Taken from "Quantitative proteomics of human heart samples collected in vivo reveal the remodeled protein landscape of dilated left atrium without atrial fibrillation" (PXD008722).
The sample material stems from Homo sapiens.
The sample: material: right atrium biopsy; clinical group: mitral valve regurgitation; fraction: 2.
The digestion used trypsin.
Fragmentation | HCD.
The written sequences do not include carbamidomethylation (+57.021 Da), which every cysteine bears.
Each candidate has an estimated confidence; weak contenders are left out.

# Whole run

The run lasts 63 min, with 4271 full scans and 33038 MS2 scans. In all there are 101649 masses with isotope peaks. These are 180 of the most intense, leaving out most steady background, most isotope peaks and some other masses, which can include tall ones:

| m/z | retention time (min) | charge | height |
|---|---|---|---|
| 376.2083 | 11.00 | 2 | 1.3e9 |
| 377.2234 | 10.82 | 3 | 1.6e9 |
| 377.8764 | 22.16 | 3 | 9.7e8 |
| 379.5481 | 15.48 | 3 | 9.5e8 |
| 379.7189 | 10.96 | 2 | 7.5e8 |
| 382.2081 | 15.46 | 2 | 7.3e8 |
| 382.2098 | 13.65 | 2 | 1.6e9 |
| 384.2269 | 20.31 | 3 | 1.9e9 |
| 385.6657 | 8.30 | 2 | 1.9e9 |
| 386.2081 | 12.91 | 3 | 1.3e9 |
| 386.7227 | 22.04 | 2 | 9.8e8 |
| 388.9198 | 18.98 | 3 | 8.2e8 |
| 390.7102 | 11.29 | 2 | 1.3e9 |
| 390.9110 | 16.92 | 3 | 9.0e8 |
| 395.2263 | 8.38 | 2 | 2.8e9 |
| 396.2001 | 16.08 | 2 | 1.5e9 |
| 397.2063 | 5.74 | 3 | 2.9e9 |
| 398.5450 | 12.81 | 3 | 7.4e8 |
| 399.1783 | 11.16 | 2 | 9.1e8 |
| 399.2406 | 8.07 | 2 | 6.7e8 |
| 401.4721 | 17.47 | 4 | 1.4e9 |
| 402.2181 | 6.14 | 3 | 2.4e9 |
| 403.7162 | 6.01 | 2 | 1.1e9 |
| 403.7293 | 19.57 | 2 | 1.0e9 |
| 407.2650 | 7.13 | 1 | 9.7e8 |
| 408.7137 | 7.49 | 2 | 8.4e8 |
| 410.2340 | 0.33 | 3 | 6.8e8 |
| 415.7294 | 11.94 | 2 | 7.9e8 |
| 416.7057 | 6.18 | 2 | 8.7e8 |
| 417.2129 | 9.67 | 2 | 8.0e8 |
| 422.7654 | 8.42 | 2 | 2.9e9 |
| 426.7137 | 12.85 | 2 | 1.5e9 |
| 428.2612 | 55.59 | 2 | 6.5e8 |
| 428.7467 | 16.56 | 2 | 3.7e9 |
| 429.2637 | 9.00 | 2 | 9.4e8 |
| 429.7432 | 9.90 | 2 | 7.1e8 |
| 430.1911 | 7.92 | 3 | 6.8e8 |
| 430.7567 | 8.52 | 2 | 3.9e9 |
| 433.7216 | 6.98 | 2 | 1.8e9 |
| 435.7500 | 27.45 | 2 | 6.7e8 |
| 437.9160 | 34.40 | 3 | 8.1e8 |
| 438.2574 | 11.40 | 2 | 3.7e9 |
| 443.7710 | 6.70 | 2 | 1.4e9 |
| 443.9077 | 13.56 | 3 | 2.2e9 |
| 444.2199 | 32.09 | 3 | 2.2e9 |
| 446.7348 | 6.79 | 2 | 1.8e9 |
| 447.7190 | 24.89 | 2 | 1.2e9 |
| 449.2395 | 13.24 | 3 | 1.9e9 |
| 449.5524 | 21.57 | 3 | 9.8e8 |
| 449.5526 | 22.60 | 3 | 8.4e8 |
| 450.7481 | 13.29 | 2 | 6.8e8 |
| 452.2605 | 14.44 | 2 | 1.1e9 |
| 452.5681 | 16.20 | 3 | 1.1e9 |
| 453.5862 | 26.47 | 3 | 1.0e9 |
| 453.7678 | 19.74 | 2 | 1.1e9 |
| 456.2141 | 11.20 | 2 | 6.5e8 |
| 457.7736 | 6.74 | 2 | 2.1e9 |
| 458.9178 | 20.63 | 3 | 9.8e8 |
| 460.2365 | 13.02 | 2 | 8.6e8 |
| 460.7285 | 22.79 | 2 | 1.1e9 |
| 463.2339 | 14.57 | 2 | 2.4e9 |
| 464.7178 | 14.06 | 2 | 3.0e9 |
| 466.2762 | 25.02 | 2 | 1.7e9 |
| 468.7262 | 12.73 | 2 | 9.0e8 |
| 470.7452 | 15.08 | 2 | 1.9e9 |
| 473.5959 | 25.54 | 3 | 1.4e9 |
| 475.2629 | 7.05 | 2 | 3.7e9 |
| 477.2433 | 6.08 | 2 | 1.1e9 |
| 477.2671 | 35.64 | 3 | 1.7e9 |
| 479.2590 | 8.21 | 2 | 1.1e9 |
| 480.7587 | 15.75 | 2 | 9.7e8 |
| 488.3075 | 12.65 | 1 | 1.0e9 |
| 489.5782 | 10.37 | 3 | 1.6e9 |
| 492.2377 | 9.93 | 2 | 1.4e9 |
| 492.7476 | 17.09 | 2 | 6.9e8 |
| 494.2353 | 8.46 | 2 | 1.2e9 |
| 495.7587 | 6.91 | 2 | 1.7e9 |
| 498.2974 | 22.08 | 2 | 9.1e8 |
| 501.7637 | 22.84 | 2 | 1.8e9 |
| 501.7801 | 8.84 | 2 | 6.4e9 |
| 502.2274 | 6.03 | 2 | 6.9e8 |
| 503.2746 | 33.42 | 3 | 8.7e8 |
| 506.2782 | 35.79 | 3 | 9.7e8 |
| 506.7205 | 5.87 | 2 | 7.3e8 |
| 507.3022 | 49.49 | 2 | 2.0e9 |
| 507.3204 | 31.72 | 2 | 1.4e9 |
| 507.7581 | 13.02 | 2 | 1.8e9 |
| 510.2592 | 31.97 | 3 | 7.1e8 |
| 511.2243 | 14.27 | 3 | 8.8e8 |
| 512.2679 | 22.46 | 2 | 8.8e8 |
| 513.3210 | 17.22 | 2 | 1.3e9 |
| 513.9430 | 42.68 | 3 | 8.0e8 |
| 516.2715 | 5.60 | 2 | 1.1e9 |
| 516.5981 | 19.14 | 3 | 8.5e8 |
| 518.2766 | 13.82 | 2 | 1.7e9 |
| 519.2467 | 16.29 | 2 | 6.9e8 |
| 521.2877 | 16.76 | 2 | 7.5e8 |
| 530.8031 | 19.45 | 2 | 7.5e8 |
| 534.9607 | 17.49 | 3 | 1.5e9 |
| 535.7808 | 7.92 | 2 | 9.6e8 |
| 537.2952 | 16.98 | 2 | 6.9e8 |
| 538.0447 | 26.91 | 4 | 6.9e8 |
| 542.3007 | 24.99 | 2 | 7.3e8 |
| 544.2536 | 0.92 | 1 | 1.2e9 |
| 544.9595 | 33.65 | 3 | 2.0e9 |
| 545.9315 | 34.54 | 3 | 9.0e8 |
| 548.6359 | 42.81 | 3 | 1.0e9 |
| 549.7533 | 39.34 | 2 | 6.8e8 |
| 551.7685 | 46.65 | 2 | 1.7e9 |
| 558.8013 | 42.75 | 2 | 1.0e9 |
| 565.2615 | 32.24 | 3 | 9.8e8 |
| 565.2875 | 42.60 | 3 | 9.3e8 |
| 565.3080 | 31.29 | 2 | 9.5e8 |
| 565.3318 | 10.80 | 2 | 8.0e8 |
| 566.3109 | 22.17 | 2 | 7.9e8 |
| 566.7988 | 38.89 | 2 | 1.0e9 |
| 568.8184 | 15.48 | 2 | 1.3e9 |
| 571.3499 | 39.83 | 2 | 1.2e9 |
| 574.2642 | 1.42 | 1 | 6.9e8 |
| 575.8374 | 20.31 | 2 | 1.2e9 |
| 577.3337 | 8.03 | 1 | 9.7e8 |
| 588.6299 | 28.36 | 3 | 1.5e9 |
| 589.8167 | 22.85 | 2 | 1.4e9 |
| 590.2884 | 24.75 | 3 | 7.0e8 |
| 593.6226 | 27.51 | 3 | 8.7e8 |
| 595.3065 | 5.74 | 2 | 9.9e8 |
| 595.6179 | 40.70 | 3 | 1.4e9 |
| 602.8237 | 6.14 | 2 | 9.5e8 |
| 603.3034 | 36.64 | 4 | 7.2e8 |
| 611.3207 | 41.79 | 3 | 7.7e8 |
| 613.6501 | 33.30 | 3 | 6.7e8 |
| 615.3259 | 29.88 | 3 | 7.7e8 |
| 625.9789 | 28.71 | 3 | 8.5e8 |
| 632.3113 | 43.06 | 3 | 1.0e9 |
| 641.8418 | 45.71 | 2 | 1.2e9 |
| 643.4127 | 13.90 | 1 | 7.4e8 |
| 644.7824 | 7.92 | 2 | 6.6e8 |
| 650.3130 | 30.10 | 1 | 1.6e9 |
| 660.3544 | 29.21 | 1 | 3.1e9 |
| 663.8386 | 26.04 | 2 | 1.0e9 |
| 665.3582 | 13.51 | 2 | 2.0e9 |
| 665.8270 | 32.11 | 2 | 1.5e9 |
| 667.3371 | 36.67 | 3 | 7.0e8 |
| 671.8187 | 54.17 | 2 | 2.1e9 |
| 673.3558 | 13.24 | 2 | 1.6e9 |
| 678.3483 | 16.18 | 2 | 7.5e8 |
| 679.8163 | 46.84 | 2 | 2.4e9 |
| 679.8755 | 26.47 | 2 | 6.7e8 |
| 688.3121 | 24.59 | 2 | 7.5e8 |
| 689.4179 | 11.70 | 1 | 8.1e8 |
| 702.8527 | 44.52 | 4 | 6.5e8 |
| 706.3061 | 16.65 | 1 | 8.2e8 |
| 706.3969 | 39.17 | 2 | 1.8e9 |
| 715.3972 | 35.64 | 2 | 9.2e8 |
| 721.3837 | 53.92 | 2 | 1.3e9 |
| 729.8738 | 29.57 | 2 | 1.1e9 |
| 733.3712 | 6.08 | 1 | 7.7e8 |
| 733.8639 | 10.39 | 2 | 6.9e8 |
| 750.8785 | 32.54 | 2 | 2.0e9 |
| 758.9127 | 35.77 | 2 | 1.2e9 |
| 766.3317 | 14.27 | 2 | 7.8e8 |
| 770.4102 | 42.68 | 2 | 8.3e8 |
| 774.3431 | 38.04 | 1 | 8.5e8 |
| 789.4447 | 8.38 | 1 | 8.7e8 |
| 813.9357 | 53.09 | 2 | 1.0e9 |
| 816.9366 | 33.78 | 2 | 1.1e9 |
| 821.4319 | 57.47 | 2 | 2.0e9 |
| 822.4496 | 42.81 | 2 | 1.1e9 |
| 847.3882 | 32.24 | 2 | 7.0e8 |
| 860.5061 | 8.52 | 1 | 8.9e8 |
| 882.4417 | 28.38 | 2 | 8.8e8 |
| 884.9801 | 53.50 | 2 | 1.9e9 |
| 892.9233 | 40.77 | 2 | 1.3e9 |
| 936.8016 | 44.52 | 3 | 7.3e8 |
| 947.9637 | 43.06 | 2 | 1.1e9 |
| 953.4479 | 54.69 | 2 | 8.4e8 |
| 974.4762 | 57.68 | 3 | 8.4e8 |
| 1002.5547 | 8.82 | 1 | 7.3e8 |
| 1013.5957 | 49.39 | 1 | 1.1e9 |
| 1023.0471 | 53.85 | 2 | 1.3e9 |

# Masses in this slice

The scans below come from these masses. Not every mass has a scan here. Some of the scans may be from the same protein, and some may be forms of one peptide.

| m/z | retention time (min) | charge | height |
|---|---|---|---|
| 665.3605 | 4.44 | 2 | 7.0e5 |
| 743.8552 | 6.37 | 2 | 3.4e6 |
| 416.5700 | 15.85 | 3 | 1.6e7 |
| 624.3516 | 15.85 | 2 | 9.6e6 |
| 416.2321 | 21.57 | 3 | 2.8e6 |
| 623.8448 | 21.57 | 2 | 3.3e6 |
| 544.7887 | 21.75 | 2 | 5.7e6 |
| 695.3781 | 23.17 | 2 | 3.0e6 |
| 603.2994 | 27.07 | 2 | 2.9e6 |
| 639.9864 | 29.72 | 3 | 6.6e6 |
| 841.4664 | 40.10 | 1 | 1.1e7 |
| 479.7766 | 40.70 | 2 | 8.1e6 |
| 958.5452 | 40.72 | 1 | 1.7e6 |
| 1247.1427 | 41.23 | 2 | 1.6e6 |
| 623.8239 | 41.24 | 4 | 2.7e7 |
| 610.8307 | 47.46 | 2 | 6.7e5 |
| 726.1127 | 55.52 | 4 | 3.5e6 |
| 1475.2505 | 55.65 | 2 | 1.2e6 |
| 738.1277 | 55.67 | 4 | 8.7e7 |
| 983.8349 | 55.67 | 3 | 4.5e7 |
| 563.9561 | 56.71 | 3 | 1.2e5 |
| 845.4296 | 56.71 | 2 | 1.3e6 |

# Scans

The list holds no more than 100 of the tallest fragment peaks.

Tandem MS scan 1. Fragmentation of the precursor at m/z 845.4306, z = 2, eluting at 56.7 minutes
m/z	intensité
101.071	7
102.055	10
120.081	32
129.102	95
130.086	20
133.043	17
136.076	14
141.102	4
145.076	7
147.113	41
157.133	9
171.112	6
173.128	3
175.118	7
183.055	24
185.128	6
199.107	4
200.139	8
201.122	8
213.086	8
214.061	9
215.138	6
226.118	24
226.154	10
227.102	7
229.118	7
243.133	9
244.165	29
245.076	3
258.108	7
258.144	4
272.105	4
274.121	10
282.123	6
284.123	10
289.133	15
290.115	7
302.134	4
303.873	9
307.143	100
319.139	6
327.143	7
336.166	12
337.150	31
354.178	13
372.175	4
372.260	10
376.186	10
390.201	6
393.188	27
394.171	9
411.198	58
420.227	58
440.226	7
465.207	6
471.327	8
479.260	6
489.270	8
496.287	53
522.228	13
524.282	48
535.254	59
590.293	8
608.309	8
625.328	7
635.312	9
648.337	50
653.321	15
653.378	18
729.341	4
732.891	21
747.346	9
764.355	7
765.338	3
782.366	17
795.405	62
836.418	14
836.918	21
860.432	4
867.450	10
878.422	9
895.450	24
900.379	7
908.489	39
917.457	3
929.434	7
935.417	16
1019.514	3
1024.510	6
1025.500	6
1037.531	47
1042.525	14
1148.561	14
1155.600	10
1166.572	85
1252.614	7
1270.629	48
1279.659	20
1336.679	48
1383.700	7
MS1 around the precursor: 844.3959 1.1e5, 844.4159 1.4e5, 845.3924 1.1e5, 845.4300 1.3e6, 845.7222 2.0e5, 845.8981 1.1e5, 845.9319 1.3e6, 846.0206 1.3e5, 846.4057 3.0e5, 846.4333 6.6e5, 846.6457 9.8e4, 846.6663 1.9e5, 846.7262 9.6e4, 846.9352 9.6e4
Shortlist:
  [Gln->pyro-Glu]-QNKGIEELFLDLCK	very high, 99%
Annotated peaks:
imm. Q 101.071
imm. E 102.055
imm. F 120.081
y1-H2O 129.102
y1-NH3 130.086
imm. C(cam) 133.043
y1 147.113
int GI 171.112
int LD-CO 201.122
int IE-CO 215.138
int LD 229.118
int IE 243.133
int LC 274.121
y2-H2O 289.133
y2-NH3 290.115
y2 307.143
b3-H2O 336.166
b3-NH3 337.150
b3 354.178
int IEE 372.175
int FLD 376.186
int ELF 390.201
b4-H2O 393.188
b4-NH3 394.171
b4 411.198
y3 420.227
int LFLD 489.270
a5 496.287
b5 524.282
y4 535.254
a6 625.328
b6-H2O 635.312
y5 648.337
b6 653.321
y12^2+ 732.891
b7-H2O 764.355
b7-NH3 765.338
b7 782.366
y6 795.405
prec-H2O^2+ 836.418
prec-NH3^2+ 836.918
a8 867.450
b8-NH3 878.422
b8 895.450
y7 908.489
y8-H2O 1019.514
b9-H2O 1024.510
b9-NH3 1025.500
y8 1037.531
b9 1042.525
y9-H2O 1148.561
b10 1155.600
y9 1166.572
b11-H2O 1252.614
b11 1270.629
y10 1279.659
y11 1336.679

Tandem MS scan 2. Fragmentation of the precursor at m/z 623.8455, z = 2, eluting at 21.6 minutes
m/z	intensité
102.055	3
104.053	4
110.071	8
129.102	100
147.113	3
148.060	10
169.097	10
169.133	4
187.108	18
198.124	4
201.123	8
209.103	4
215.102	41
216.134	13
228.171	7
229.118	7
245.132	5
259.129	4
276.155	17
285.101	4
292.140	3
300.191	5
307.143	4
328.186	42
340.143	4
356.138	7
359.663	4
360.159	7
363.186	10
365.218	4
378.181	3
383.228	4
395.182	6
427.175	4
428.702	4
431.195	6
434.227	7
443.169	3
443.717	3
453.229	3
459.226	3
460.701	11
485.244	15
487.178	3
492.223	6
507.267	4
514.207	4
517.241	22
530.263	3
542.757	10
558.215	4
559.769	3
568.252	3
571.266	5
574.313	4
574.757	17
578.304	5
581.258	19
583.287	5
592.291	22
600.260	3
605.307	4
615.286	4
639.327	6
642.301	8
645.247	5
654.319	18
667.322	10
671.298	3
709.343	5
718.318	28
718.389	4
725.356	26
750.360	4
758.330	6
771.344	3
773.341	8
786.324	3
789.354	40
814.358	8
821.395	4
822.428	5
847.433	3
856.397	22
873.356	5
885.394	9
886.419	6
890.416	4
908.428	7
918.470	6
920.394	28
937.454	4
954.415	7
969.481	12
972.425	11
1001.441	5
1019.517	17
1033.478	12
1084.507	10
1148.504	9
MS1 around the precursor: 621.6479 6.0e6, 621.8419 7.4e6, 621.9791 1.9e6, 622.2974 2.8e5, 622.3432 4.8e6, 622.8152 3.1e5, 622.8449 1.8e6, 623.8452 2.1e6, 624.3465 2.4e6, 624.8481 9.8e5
Shortlist:
  VKTAELLNACK	high, 90%
Annotated peaks:
imm. E 102.055
y1-H2O 129.102
y1 147.113
b2 228.171
y2 307.143
y3 378.181
b4-NH3 383.228
y4 492.223
y10^2+ 574.313
y5 605.307
y6 718.389
y7 847.433
y8 918.470
y9 1019.517

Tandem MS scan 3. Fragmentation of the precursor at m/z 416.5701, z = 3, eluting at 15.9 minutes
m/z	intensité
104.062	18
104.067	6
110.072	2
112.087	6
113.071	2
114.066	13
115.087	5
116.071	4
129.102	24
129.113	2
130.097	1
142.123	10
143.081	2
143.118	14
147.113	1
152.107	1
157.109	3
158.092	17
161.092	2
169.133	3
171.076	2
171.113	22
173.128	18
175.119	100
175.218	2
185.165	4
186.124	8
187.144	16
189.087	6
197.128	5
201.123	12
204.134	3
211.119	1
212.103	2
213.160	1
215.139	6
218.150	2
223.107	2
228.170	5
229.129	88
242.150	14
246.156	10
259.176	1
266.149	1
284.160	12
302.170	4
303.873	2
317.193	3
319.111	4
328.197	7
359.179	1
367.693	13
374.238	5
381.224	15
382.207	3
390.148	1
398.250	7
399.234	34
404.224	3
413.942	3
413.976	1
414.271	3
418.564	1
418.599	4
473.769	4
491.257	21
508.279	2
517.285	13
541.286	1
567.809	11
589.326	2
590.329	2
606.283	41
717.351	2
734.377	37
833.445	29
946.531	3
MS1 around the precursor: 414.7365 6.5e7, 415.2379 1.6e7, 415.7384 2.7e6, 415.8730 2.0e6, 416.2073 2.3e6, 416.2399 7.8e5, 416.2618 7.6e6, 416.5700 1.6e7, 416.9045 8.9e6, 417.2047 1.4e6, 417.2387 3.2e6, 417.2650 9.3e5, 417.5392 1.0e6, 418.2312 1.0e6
Shortlist:
  ITSIVKDSSAAR	very high, 99%
Annotated peaks:
imm. R-NH3 112.087
int AA-CO 115.087
imm. R 129.113
int AA 143.081
y1-H2O 157.109
y1-NH3 158.092
int TS-CO 161.092
int TS-H2O 171.076
int SI-CO 173.128
y1 175.119
int IV-CO 185.165
a2 187.144
int TS 189.087
b2-H2O 197.128
int SI 201.123
int IV 213.160
b2 215.139
int VK 228.170
y2-NH3 229.129
y2 246.156
b3-H2O 284.160
b3 302.170
y3 317.193
y7-NH3^2+ 359.179
y7^2+ 367.693
y4 404.224
y9^2+ 473.769
y5 491.257
y10-H2O^2+ 508.279
y10^2+ 517.285
y11^2+ 567.809
y6 606.283
y7-NH3 717.351
y7 734.377
y8 833.445
y9 946.531

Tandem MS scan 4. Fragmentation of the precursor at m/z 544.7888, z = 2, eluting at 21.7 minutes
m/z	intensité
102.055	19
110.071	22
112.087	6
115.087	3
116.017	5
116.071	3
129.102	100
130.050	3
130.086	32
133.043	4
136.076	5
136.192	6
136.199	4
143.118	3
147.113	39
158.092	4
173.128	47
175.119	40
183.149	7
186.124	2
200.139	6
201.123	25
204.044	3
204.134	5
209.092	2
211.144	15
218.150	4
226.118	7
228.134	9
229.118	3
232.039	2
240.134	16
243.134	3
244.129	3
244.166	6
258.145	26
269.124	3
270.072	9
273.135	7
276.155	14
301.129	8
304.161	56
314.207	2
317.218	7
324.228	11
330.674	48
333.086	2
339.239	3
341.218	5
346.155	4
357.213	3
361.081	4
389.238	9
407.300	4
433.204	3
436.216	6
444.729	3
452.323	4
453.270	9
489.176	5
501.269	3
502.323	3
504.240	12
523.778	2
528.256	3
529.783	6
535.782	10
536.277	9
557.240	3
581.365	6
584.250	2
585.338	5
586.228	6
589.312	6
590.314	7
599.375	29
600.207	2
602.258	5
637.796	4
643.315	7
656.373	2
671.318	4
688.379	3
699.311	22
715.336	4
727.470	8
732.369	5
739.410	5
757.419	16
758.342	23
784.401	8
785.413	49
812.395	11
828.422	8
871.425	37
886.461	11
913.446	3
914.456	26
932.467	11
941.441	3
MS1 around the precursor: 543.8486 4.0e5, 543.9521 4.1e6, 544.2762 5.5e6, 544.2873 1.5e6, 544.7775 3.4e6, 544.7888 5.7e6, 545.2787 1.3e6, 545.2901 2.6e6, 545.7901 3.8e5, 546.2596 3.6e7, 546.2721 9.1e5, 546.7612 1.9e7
Shortlist:
  SLLDRAEER	very high, 98%
Annotated peaks:
imm. E 102.055
imm. R-NH3 112.087
y1-NH3 158.092
a2 173.128
y1 175.119
b2 201.123
y2 304.161
b3 314.207
y5^2+ 330.674
y3 433.204
y7-NH3^2+ 436.216
y7^2+ 444.729
y8^2+ 501.269
y4 504.240
prec-H2O^2+ 535.782
prec-NH3^2+ 536.277
b5 585.338
y5-NH3 643.315
b6 656.373
a7 757.419
y6-NH3 758.342
b7 785.413
y7-NH3 871.425
a8 886.461
b8 914.456

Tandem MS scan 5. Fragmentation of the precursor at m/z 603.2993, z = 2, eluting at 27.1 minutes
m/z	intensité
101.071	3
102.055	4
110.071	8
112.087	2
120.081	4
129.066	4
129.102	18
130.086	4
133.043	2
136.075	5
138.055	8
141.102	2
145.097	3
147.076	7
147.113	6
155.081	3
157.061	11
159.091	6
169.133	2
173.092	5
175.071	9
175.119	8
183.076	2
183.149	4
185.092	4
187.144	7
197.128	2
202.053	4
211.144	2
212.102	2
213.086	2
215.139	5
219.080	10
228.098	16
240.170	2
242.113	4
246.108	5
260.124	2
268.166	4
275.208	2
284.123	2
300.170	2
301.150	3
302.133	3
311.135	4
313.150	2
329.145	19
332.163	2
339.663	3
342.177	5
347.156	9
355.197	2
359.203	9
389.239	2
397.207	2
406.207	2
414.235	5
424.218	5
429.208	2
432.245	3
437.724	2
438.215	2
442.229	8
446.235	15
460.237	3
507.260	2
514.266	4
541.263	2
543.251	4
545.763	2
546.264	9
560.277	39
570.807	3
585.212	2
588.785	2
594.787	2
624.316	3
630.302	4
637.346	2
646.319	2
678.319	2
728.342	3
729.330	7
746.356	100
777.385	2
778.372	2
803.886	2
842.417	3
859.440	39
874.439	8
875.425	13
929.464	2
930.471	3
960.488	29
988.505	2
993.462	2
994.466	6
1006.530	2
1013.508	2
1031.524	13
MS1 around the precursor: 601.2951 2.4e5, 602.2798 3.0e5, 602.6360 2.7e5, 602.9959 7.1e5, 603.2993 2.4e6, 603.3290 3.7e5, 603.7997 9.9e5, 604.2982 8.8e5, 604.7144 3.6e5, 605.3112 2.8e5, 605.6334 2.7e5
Shortlist:
  SSATLWNSPSR	very high, 99%
Annotated peaks:
imm. R-NH3 112.087
int AT-CO 145.097
a2 147.076
int AT-H2O 155.081
b2-H2O 157.061
imm. W 159.091
int AT 173.092
b2 175.071
y1 175.119
int SP 185.092
int TL-CO 187.144
int TL-H2O 197.128
int TL 215.139
b3-H2O 228.098
int SAT-H2O 242.113
b3 246.108
int SAT 260.124
int LW 300.170
b4-H2O 329.145
y3-NH3 342.177
b4 347.156
y3 359.203
y4-NH3 429.208
a5 432.245
b5-H2O 442.229
y4 446.235
b5 460.237
y9-H2O^2+ 507.260
y5-NH3 543.251
y5 560.277
prec-NH3^2+ 594.787
b6 646.319
y6-H2O 728.342
y6-NH3 729.330
y6 746.356
y7-NH3 842.417
y7 859.440
y8 960.488
y9-H2O 1013.508
y9 1031.524

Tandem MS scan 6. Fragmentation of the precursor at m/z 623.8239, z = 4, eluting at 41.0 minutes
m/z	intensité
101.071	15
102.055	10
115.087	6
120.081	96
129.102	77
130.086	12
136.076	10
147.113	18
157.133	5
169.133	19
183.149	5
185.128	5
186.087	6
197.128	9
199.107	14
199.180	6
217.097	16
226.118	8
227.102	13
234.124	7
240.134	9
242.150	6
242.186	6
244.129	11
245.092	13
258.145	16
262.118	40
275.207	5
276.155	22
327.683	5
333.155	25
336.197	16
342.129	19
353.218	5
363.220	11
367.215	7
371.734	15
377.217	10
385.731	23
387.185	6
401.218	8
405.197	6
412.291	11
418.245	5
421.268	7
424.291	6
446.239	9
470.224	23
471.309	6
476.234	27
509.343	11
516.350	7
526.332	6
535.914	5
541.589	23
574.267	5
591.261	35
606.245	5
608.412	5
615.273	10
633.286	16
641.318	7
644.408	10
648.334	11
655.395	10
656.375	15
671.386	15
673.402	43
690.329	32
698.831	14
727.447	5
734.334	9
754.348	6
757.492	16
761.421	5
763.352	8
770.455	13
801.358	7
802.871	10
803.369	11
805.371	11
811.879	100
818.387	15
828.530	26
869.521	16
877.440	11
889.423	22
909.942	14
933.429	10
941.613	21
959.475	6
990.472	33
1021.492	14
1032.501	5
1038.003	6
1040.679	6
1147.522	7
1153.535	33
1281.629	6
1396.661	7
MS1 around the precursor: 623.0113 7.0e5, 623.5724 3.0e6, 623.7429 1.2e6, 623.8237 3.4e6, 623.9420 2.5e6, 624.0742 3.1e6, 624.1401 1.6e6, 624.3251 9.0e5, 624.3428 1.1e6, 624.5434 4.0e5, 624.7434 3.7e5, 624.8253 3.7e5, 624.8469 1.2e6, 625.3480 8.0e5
Shortlist:
  FNALKVPVPEDKYTAQVDAEEK with an M+1 precursor	very high, 99%
Annotated peaks:
imm. Q 101.071
imm. E 102.055
imm. F 120.081
y1-H2O 129.102
y1-NH3 130.086
imm. Y 136.076
y1 147.113
int AL-CO 157.133
int VP-CO 169.133
int AL 185.128
int NA 186.087
int VP 197.128
int PE-CO 199.107
int PE 227.102
a2 234.124
int LK 242.186
int DK 244.129
b2-NH3 245.092
y2-H2O 258.145
b2 262.118
y2 276.155
b3 333.155
int PED 342.129
b7-NH3^2+ 377.217
b7^2+ 385.731
y3-H2O 387.185
y3 405.197
int ALKV 412.291
a4 418.245
int KVPV 424.291
b4 446.239
int PEDK 470.224
y4 476.234
y14^3+ 541.589
y5 591.261
int PEDKY 633.286
y11^2+ 641.318
b6-H2O 655.395
b6-NH3 656.375
b6 673.402
y6 690.329
y12^2+ 698.831
int PEDKYT 734.334
y13-H2O^2+ 754.348
y13^2+ 763.352
b7 770.455
y7-NH3 801.358
y14-H2O^2+ 802.871
y14-NH3^2+ 803.369
y14^2+ 811.879
y7 818.387
b8 869.521
y8 889.423
y16^2+ 909.942
y17^2+ 959.475
y9 990.472
y10 1153.535
y11 1281.629
y12 1396.661

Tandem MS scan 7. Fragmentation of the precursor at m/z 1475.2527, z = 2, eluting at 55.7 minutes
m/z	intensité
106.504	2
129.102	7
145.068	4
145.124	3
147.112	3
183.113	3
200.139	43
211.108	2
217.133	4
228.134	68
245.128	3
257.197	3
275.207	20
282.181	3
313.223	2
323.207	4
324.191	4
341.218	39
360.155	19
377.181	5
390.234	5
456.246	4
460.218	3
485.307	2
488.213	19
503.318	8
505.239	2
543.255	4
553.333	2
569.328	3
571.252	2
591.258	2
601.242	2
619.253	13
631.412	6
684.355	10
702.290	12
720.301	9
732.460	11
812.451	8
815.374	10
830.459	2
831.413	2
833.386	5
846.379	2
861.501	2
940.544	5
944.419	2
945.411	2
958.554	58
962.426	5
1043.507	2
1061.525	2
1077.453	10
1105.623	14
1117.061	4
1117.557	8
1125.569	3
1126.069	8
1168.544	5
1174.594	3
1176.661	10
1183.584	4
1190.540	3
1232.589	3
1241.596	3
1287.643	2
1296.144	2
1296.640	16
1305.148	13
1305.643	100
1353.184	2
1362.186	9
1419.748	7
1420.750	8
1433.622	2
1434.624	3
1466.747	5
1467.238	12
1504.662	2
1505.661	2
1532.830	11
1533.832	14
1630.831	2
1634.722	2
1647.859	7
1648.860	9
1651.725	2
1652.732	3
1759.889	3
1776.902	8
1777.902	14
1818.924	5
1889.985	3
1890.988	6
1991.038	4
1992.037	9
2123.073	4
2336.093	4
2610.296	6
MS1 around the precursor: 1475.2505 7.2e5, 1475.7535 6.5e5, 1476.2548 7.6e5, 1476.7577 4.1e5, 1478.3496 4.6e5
Shortlist:
  NLIPFDQMTIEDLNEAFPETKLDKK	very high, 99%
Annotated peaks:
y1-H2O 129.102
y1 147.112
a2 200.139
b2-NH3 211.108
int PF-CO 217.133
b2 228.134
int PF 245.128
y2-H2O 257.197
y2 275.207
a3 313.223
b3-H2O 323.207
b3-NH3 324.191
b3 341.218
int PFD 360.155
y3 390.234
int PETK 456.246
y4-H2O 485.307
int PFDQ 488.213
y4 503.318
int PETKL 569.328
int PFDQM 619.253
y5 631.412
int PETKLD 684.355
int PFDQMT 720.301
y6 732.460
y7 861.501
y8-H2O 940.544
y8 958.554
y9 1105.623
y19-NH3^2+ 1117.061
y19-NH3^2+ isotope 1117.557
y19^2+ 1125.569
y10 1176.661
y22-H2O^2+ 1296.144
y22-NH3^2+ 1296.640
y22^2+ 1305.148
y12 1419.748
y12 isotope 1420.750
prec-NH3^2+ 1466.747
prec-NH3^2+ isotope 1467.238
y13 1532.830
y13 isotope 1533.832
y14-NH3 1630.831
y14 1647.859
y14 isotope 1648.860
y15 1776.902
y15 isotope 1777.902
y16 1889.985
y16 isotope 1890.988
y17 1991.038
y17 isotope 1992.037

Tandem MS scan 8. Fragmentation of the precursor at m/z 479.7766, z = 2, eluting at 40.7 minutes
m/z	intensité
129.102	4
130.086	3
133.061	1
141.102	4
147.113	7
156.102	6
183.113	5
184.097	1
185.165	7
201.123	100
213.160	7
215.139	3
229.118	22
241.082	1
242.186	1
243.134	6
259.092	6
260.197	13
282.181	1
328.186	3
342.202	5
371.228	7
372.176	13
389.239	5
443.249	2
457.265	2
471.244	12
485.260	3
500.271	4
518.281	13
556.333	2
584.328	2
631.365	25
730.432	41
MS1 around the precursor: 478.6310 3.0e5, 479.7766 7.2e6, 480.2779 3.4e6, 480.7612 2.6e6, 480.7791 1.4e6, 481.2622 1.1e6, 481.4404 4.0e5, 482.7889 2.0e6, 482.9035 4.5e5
Shortlist:
  DIVLEEIK	very high, 99%
Annotated peaks:
y1-H2O 129.102
y1-NH3 130.086
y1 147.113
int IV-CO 185.165
a2 201.123
int IV 213.160
int LE-CO 215.139
b2 229.118
int EE-H2O 241.082
y2-H2O 242.186
int LE 243.134
int EE 259.092
y2 260.197
b3 328.186
int VLE 342.202
y3-H2O 371.228
int LEE 372.176
y3 389.239
int VLEE 471.244
int LEEI 485.260
y4-H2O 500.271
y4 518.281
y5 631.365
y6 730.432

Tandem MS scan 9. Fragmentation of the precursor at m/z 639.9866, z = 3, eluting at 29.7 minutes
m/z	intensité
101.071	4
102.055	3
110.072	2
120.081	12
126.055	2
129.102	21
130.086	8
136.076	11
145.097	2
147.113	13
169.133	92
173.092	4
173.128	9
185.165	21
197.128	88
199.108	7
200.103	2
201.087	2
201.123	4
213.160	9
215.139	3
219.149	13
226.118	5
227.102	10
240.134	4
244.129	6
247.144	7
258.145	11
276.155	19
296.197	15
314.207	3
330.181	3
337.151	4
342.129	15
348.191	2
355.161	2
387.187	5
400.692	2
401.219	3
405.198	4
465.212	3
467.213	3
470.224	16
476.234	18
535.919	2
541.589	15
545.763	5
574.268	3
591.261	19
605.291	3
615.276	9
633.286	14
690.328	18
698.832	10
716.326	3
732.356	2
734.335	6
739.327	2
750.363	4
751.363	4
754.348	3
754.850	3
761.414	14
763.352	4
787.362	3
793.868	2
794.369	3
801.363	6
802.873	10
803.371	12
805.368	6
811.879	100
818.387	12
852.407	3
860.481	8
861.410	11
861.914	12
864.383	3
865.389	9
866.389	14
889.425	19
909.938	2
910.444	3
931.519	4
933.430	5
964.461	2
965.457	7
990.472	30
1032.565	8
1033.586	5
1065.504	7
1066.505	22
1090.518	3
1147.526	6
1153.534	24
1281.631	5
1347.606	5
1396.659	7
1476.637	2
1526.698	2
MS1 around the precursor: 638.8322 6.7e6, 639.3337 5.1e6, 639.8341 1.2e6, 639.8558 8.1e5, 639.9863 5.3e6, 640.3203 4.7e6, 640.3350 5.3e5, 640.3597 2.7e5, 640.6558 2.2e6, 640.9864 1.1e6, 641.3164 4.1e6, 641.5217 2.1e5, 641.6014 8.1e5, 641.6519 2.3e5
Shortlist:
  VPVPEDKYTAQVDAEEK	very high, 99%
Annotated peaks:
imm. Q 101.071
imm. E 102.055
y1-H2O 129.102
y1-NH3 130.086
imm. Y 136.076
int TA-CO 145.097
y1 147.113
a2 169.133
int TA 173.092
b2 197.128
int PE-CO 199.108
int AQ 200.103
int AE 201.087
int PE 227.102
int DK 244.129
y2-H2O 258.145
y2 276.155
b3 296.197
y6-NH3^2+ 337.151
int PED 342.129
y3-H2O 387.187
y7-H2O^2+ 400.692
y3 405.198
int PEDK 470.224
y4 476.234
y14^3+ 541.589
y5 591.261
int PEDKY 633.286
y6 690.328
y12^2+ 698.832
int PEDKYT 734.335
y13-H2O^2+ 754.348
y13-H2O^2+ isotope 754.850
y13^2+ 763.352
y7-NH3 801.363
y14-H2O^2+ 802.873
y14-NH3^2+ 803.371
y14^2+ 811.879
y7 818.387
y15-H2O^2+ 852.407
y15^2+ 861.410
y15^2+ isotope 861.914
y8 889.425
y16^2+ 909.938
y16^2+ isotope 910.444
y9 990.472
y10 1153.534
y11 1281.631
y12 1396.659

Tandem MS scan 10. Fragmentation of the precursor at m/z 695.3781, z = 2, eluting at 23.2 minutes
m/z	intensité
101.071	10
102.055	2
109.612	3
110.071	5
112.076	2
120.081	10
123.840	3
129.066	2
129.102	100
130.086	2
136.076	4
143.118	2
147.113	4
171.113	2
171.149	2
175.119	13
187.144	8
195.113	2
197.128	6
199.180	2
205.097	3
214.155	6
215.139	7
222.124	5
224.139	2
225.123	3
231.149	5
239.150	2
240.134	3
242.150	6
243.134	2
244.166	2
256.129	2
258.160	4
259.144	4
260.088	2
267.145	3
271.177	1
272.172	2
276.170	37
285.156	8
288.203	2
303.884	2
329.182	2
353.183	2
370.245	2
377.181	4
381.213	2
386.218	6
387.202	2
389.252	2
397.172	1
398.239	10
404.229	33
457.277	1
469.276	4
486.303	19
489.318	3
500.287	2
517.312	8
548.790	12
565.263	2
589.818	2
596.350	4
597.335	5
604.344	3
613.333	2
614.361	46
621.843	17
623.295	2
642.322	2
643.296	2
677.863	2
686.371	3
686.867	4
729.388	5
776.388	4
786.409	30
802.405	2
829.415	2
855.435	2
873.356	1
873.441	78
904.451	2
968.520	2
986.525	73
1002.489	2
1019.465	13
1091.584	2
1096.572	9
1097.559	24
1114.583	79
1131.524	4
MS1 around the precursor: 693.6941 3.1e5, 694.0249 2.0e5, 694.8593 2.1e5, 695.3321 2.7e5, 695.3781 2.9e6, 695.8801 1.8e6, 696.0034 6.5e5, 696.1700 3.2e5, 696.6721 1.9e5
Shortlist:
  FKQLSGDQPTIR	very high, 99%
Annotated peaks:
imm. Q 101.071
imm. F 120.081
y1 175.119
int TI-CO 187.144
int TI-H2O 197.128
int QL-CO 214.155
int TI 215.139
int QL 242.150
b2-H2O 258.160
b2-NH3 259.144
int SGD 260.088
y2-NH3 271.177
b2 276.170
y2 288.203
int QLS 329.182
int KQL 370.245
b3-H2O 386.218
b3-NH3 387.202
y3 389.252
b3 404.229
int KQLS 457.277
y4-NH3 469.276
y4 486.303
a4 489.318
b4-NH3 500.287
b4 517.312
y10-H2O^2+ 548.790
y5-H2O 596.350
y5-NH3 597.335
b5 604.344
y11-NH3^2+ 613.333
y5 614.361
y11^2+ 621.843
prec-H2O^2+ 686.371
prec-NH3^2+ 686.867
y6 729.388
b7 776.388
y7 786.409
y8-H2O 855.435
y8 873.441
b8 904.451
y9-H2O 968.520
y9 986.525
y10-H2O 1096.572
y10-NH3 1097.559
y10 1114.583

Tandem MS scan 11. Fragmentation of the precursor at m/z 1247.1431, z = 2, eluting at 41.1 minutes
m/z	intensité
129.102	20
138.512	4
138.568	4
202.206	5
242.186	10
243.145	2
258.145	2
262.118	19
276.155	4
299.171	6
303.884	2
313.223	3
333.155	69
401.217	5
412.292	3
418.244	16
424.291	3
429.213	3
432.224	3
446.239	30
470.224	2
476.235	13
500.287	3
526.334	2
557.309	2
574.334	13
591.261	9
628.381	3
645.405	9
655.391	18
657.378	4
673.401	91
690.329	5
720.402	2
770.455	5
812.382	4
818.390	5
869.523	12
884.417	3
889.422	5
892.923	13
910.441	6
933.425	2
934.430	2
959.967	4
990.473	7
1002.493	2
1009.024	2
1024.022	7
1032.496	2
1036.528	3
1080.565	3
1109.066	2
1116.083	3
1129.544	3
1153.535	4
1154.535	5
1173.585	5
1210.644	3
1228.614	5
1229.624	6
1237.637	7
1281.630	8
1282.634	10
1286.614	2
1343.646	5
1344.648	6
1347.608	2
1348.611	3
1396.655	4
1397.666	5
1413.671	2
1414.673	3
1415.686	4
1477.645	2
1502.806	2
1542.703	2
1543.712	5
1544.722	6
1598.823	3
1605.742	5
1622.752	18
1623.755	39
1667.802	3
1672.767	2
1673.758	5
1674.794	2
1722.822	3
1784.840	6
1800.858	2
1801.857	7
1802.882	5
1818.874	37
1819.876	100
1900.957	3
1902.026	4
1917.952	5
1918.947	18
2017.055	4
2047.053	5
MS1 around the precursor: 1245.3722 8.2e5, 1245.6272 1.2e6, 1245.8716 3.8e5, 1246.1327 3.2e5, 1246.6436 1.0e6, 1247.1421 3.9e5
Shortlist:
  FNALKVPVPEDKYTAQVDAEEK with an M+2 precursor	very high, 99%
Annotated peaks:
y1-H2O 129.102
int LK 242.186
y2-H2O 258.145
b2 262.118
y2 276.155
int NAL 299.171
int ALK 313.223
b3 333.155
int ALKV 412.292
a4 418.244
int KVPV 424.291
b4-NH3 429.213
b4 446.239
int PEDK 470.224
y4 476.235
b5-NH3 557.309
b5 574.334
y5 591.261
a6 645.405
b6-H2O 655.391
b6 673.401
y6 690.329
b7 770.455
y7 818.390
b8 869.523
y8 889.422
y9 990.473
y10 1153.535
y10 isotope 1154.535
b11 1210.644
y11 1281.630
y11 isotope 1282.634
y12 1396.655
y12 isotope 1397.666
y14 1622.752
y14 isotope 1623.755
y16-H2O 1800.858
y16-NH3 1801.857
y16 1818.874
y16 isotope 1819.876
y17 1917.952
y17 isotope 1918.947

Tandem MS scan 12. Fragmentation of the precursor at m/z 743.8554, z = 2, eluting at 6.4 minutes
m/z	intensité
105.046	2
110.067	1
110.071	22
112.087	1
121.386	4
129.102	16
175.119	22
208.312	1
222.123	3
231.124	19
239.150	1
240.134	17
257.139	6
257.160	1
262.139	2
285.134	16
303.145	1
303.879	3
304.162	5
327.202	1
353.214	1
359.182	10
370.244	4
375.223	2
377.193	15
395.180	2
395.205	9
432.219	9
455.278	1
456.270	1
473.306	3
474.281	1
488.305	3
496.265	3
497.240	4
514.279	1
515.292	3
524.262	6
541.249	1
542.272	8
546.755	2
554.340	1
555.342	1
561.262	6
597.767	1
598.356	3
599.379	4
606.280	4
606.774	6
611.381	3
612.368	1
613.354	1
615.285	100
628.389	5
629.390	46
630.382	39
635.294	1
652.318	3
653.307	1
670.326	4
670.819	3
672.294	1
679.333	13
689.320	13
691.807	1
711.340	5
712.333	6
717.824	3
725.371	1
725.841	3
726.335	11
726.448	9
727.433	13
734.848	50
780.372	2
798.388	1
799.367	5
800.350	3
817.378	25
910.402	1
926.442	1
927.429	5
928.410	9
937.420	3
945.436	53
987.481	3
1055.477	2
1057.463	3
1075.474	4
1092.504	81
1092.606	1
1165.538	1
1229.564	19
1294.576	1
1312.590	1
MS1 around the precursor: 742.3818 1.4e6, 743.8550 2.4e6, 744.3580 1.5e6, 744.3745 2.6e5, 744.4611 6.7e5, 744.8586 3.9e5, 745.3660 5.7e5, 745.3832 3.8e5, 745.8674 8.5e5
Shortlist:
  EKHFQQQEQER	very high, 99%
Annotated peaks:
imm. H 110.071
imm. R-NH3 112.087
y1 175.119
b2-H2O 240.134
int HF-CO 257.139
int HF 285.134
y2 304.162
b3-H2O 377.193
b3 395.205
y3 432.219
a4 514.279
b4-H2O 524.262
int HFQQ 541.249
b4 542.272
y8^2+ 546.755
y4 561.262
y9-H2O^2+ 606.280
y9-NH3^2+ 606.774
y9^2+ 615.285
b5-H2O 652.318
b5-NH3 653.307
b5 670.326
y10-NH3^2+ 670.819
y5-NH3 672.294
y10^2+ 679.333
y5 689.320
prec-H2O^2+ 734.848
b6-H2O 780.372
b6 798.388
y6-H2O 799.367
y6-NH3 800.350
y6 817.378
b7 926.442
y7-H2O 927.429
y7-NH3 928.410
y7 945.436
y8-NH3 1075.474
y8 1092.504
b9-H2O 1165.538
y9 1229.564
b10-H2O 1294.576
b10 1312.590

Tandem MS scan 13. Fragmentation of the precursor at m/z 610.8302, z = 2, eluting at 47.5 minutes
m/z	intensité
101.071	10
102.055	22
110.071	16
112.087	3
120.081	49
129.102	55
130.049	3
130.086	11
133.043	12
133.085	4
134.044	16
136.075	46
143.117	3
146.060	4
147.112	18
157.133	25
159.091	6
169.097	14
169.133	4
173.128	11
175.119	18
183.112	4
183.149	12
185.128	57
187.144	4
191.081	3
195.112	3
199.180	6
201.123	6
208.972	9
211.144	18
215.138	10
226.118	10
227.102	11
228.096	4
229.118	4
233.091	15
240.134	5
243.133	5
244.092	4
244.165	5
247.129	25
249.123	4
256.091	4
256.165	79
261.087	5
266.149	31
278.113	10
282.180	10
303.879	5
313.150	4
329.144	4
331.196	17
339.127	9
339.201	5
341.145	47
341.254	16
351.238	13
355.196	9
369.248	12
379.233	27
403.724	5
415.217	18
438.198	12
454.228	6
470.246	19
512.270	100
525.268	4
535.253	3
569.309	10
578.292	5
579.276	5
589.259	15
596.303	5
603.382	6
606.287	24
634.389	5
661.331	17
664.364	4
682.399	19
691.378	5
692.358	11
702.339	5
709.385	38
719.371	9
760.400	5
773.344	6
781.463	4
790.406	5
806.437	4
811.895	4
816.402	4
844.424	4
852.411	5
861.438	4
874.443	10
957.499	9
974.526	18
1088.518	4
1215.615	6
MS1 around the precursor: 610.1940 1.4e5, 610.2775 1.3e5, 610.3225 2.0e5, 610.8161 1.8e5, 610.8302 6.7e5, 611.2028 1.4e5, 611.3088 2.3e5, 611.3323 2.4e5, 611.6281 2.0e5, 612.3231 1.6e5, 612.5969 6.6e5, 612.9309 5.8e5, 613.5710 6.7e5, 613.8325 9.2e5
Shortlist:
  LAALPENPPAID	very high, 99%
Annotated peaks:
imm. E 102.055
y1 134.044
a2 157.133
b2 185.128
y2-H2O 229.118
y2 247.129
b3 256.165
int PPA 266.149
int ALP 282.180
int PEN 341.145
a4 341.254
b4-H2O 351.238
b4 369.248
int PPAI 379.233
y4 415.217
int PENP 438.198
int LPEN 454.228
y5 512.270
int PENPP 535.253
int PENPPA 606.287
b7-H2O 691.378
b7-NH3 692.358
b7 709.385
b8 806.437
y8 852.411
b10-NH3 957.499
b10 974.526

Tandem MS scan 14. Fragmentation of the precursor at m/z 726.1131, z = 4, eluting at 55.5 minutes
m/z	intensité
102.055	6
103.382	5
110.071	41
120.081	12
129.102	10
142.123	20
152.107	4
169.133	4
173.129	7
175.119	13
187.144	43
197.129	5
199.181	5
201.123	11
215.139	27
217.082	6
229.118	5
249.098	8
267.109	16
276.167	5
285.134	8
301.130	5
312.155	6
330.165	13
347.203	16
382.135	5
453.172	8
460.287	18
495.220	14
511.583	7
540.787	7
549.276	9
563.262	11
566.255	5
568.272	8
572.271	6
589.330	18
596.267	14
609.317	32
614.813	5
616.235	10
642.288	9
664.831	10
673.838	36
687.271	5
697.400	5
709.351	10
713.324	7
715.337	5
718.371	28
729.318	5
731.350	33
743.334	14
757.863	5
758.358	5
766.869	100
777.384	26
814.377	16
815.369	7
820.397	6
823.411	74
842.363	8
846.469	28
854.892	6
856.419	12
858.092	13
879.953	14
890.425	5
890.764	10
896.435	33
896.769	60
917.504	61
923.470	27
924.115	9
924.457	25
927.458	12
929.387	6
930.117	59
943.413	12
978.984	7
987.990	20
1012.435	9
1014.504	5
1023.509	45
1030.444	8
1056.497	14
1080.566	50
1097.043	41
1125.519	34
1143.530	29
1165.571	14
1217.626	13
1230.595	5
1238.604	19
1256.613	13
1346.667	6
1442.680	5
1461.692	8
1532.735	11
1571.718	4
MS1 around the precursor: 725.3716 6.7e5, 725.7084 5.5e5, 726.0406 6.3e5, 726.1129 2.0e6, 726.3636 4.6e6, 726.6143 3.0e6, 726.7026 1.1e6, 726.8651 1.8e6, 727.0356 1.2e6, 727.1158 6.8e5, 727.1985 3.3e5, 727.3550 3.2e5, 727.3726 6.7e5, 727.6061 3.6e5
Shortlist:
  ITDLEHFAESLIADEHYAKEEIATR	very high, 99%
Annotated peaks:
imm. E 102.055
imm. H 110.071
imm. F 120.081
int SL-CO 173.129
y1 175.119
a2 187.144
b2-H2O 197.129
int SL 201.123
b2 215.139
int TD 217.082
int DL 229.118
int EH-H2O 249.098
int EH 267.109
y2 276.167
int HF 285.134
int HY 301.130
b3-H2O 312.155
b3 330.165
y3 347.203
int DEH 382.135
int ADEH 453.172
y4 460.287
int DLEH 495.220
y13^3+ 511.583
y9^2+ 540.787
y14^3+ 549.276
b10-H2O^2+ 563.262
b10^2+ 572.271
y5 589.330
y10^2+ 609.317
y11-H2O^2+ 664.831
y11^2+ 673.838
b6 709.351
y6 718.371
y12^2+ 731.350
y13-H2O^2+ 757.863
y13-NH3^2+ 758.358
y13^2+ 766.869
y20^3+ 777.384
y21^3+ 820.397
y14^2+ 823.411
y7 846.469
b7 856.419
y22^3+ 858.092
y15^2+ 879.953
y23^3+ 896.435
y23^3+ isotope 896.769
y8 917.504
y16^2+ 923.470
b8 927.458
y24^3+ 930.117
y17-H2O^2+ 978.984
y17^2+ 987.990
y18-H2O^2+ 1014.504
y18^2+ 1023.509
b9 1056.497
y9 1080.566
y19^2+ 1097.043
b10-H2O 1125.519
b10 1143.530
y20^2+ 1165.571
y10 1217.626
b11-H2O 1238.604
b11 1256.613
y11 1346.667
y12 1461.692
y13 1532.735

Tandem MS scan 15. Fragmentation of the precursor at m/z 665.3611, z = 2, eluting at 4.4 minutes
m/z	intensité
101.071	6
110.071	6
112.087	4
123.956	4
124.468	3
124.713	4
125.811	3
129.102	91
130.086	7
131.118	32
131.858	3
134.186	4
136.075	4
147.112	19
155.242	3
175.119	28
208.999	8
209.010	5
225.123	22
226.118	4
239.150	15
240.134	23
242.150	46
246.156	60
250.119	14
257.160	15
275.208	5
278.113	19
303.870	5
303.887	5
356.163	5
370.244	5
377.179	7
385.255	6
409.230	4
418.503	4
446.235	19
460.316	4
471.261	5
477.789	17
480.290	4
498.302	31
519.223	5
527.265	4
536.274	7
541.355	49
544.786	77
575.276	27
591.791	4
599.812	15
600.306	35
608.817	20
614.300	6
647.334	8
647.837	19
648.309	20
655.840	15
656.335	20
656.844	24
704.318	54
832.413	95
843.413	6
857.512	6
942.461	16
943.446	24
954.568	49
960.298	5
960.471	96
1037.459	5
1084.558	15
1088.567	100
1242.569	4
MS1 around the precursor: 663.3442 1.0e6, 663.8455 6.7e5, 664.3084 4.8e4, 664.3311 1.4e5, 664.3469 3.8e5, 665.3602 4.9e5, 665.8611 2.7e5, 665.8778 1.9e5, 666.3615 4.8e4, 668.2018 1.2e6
Shortlist:
  LQKQKEEAEAR	very high, 99%
Annotated peaks:
imm. Q 101.071
imm. R-NH3 112.087
y1 175.119
b2-NH3 225.123
b2 242.150
y2 246.156
int QK 257.160
b3 370.244
int KQK 385.255
y4 446.235
b4-H2O 480.290
b4 498.302
y9-NH3^2+ 536.274
y9^2+ 544.786
y5 575.276
y10-H2O^2+ 599.812
y10-NH3^2+ 600.306
y10^2+ 608.817
prec-NH3^2+ 656.844
y6 704.318
y7 832.413
y8-H2O 942.461
y8-NH3 943.446
y8 960.471
b9 1084.558
y9 1088.567

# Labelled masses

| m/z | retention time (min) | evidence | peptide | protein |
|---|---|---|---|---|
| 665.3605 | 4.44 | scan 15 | LQKQKEEAEAR | MAP7D1 |
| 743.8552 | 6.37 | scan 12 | EKHFQQQEQER | MAP7D1 |
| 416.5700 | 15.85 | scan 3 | ITSIVKDSSAAR | SDCBP |
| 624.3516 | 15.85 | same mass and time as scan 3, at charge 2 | ITSIVKDSSAAR | SDCBP |
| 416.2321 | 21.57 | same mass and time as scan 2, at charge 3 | VKTAELLNACK | DARS2 |
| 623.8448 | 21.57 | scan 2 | VKTAELLNACK | DARS2 |
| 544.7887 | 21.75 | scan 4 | SLLDRAEER | SPTA1 |
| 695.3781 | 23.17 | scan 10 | FKQLSGDQPTIR | TESC |
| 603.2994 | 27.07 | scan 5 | SSATLWNSPSR | MAP7D1 |
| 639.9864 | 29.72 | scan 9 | VPVPEDKYTAQVDAEEK | ATP5PD |
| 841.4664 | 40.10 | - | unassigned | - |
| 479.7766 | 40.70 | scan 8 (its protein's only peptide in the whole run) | DIVLEEIK | MOCS1 (rests on one peptide) |
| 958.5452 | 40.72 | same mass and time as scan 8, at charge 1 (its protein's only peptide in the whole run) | DIVLEEIK | MOCS1 (rests on one peptide) |
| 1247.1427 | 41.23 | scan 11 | FNALKVPVPEDKYTAQVDAEEK with an M+2 precursor | ATP5PD |
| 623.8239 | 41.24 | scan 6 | FNALKVPVPEDKYTAQVDAEEK with an M+1 precursor | ATP5PD |
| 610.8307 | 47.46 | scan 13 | LAALPENPPAID | ATP5PD |
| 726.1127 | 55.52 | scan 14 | ITDLEHFAESLIADEHYAKEEIATR | SPTA1 |
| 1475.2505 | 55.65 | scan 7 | NLIPFDQMTIEDLNEAFPETKLDKK | ATP5PD |
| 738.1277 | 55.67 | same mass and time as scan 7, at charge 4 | NLIPFDQMTIEDLNEAFPETKLDKK | ATP5PD |
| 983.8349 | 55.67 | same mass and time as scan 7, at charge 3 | NLIPFDQMTIEDLNEAFPETKLDKK | ATP5PD |
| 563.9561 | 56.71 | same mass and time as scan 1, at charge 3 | [Gln->pyro-Glu]-QNKGIEELFLDLCK | RAB21 |
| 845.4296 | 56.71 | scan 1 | [Gln->pyro-Glu]-QNKGIEELFLDLCK | RAB21 |

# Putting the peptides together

- Scans 4 and 14: 2 peptides of Spectrin alpha chain, erythrocytic 1 (SPTA1, P02549). These scans cover residues 1066-1074 and 1450-1474 of its 2419 residues.
- Scans 5, 12 and 15: 3 peptides of MAP7 domain-containing protein 1 (MAP7D1, Q3KQU3). These scans cover residues 273-283, 672-682 and 695-705 of its 841 residues.
- Scans 6, 7, 9, 11 and 13: 4 peptides of ATP synthase peripheral stalk subunit d, mitochondrial (ATP5PD, O75947). These scans cover residues 42-53, 74-95 and 124-148 of its 161 residues.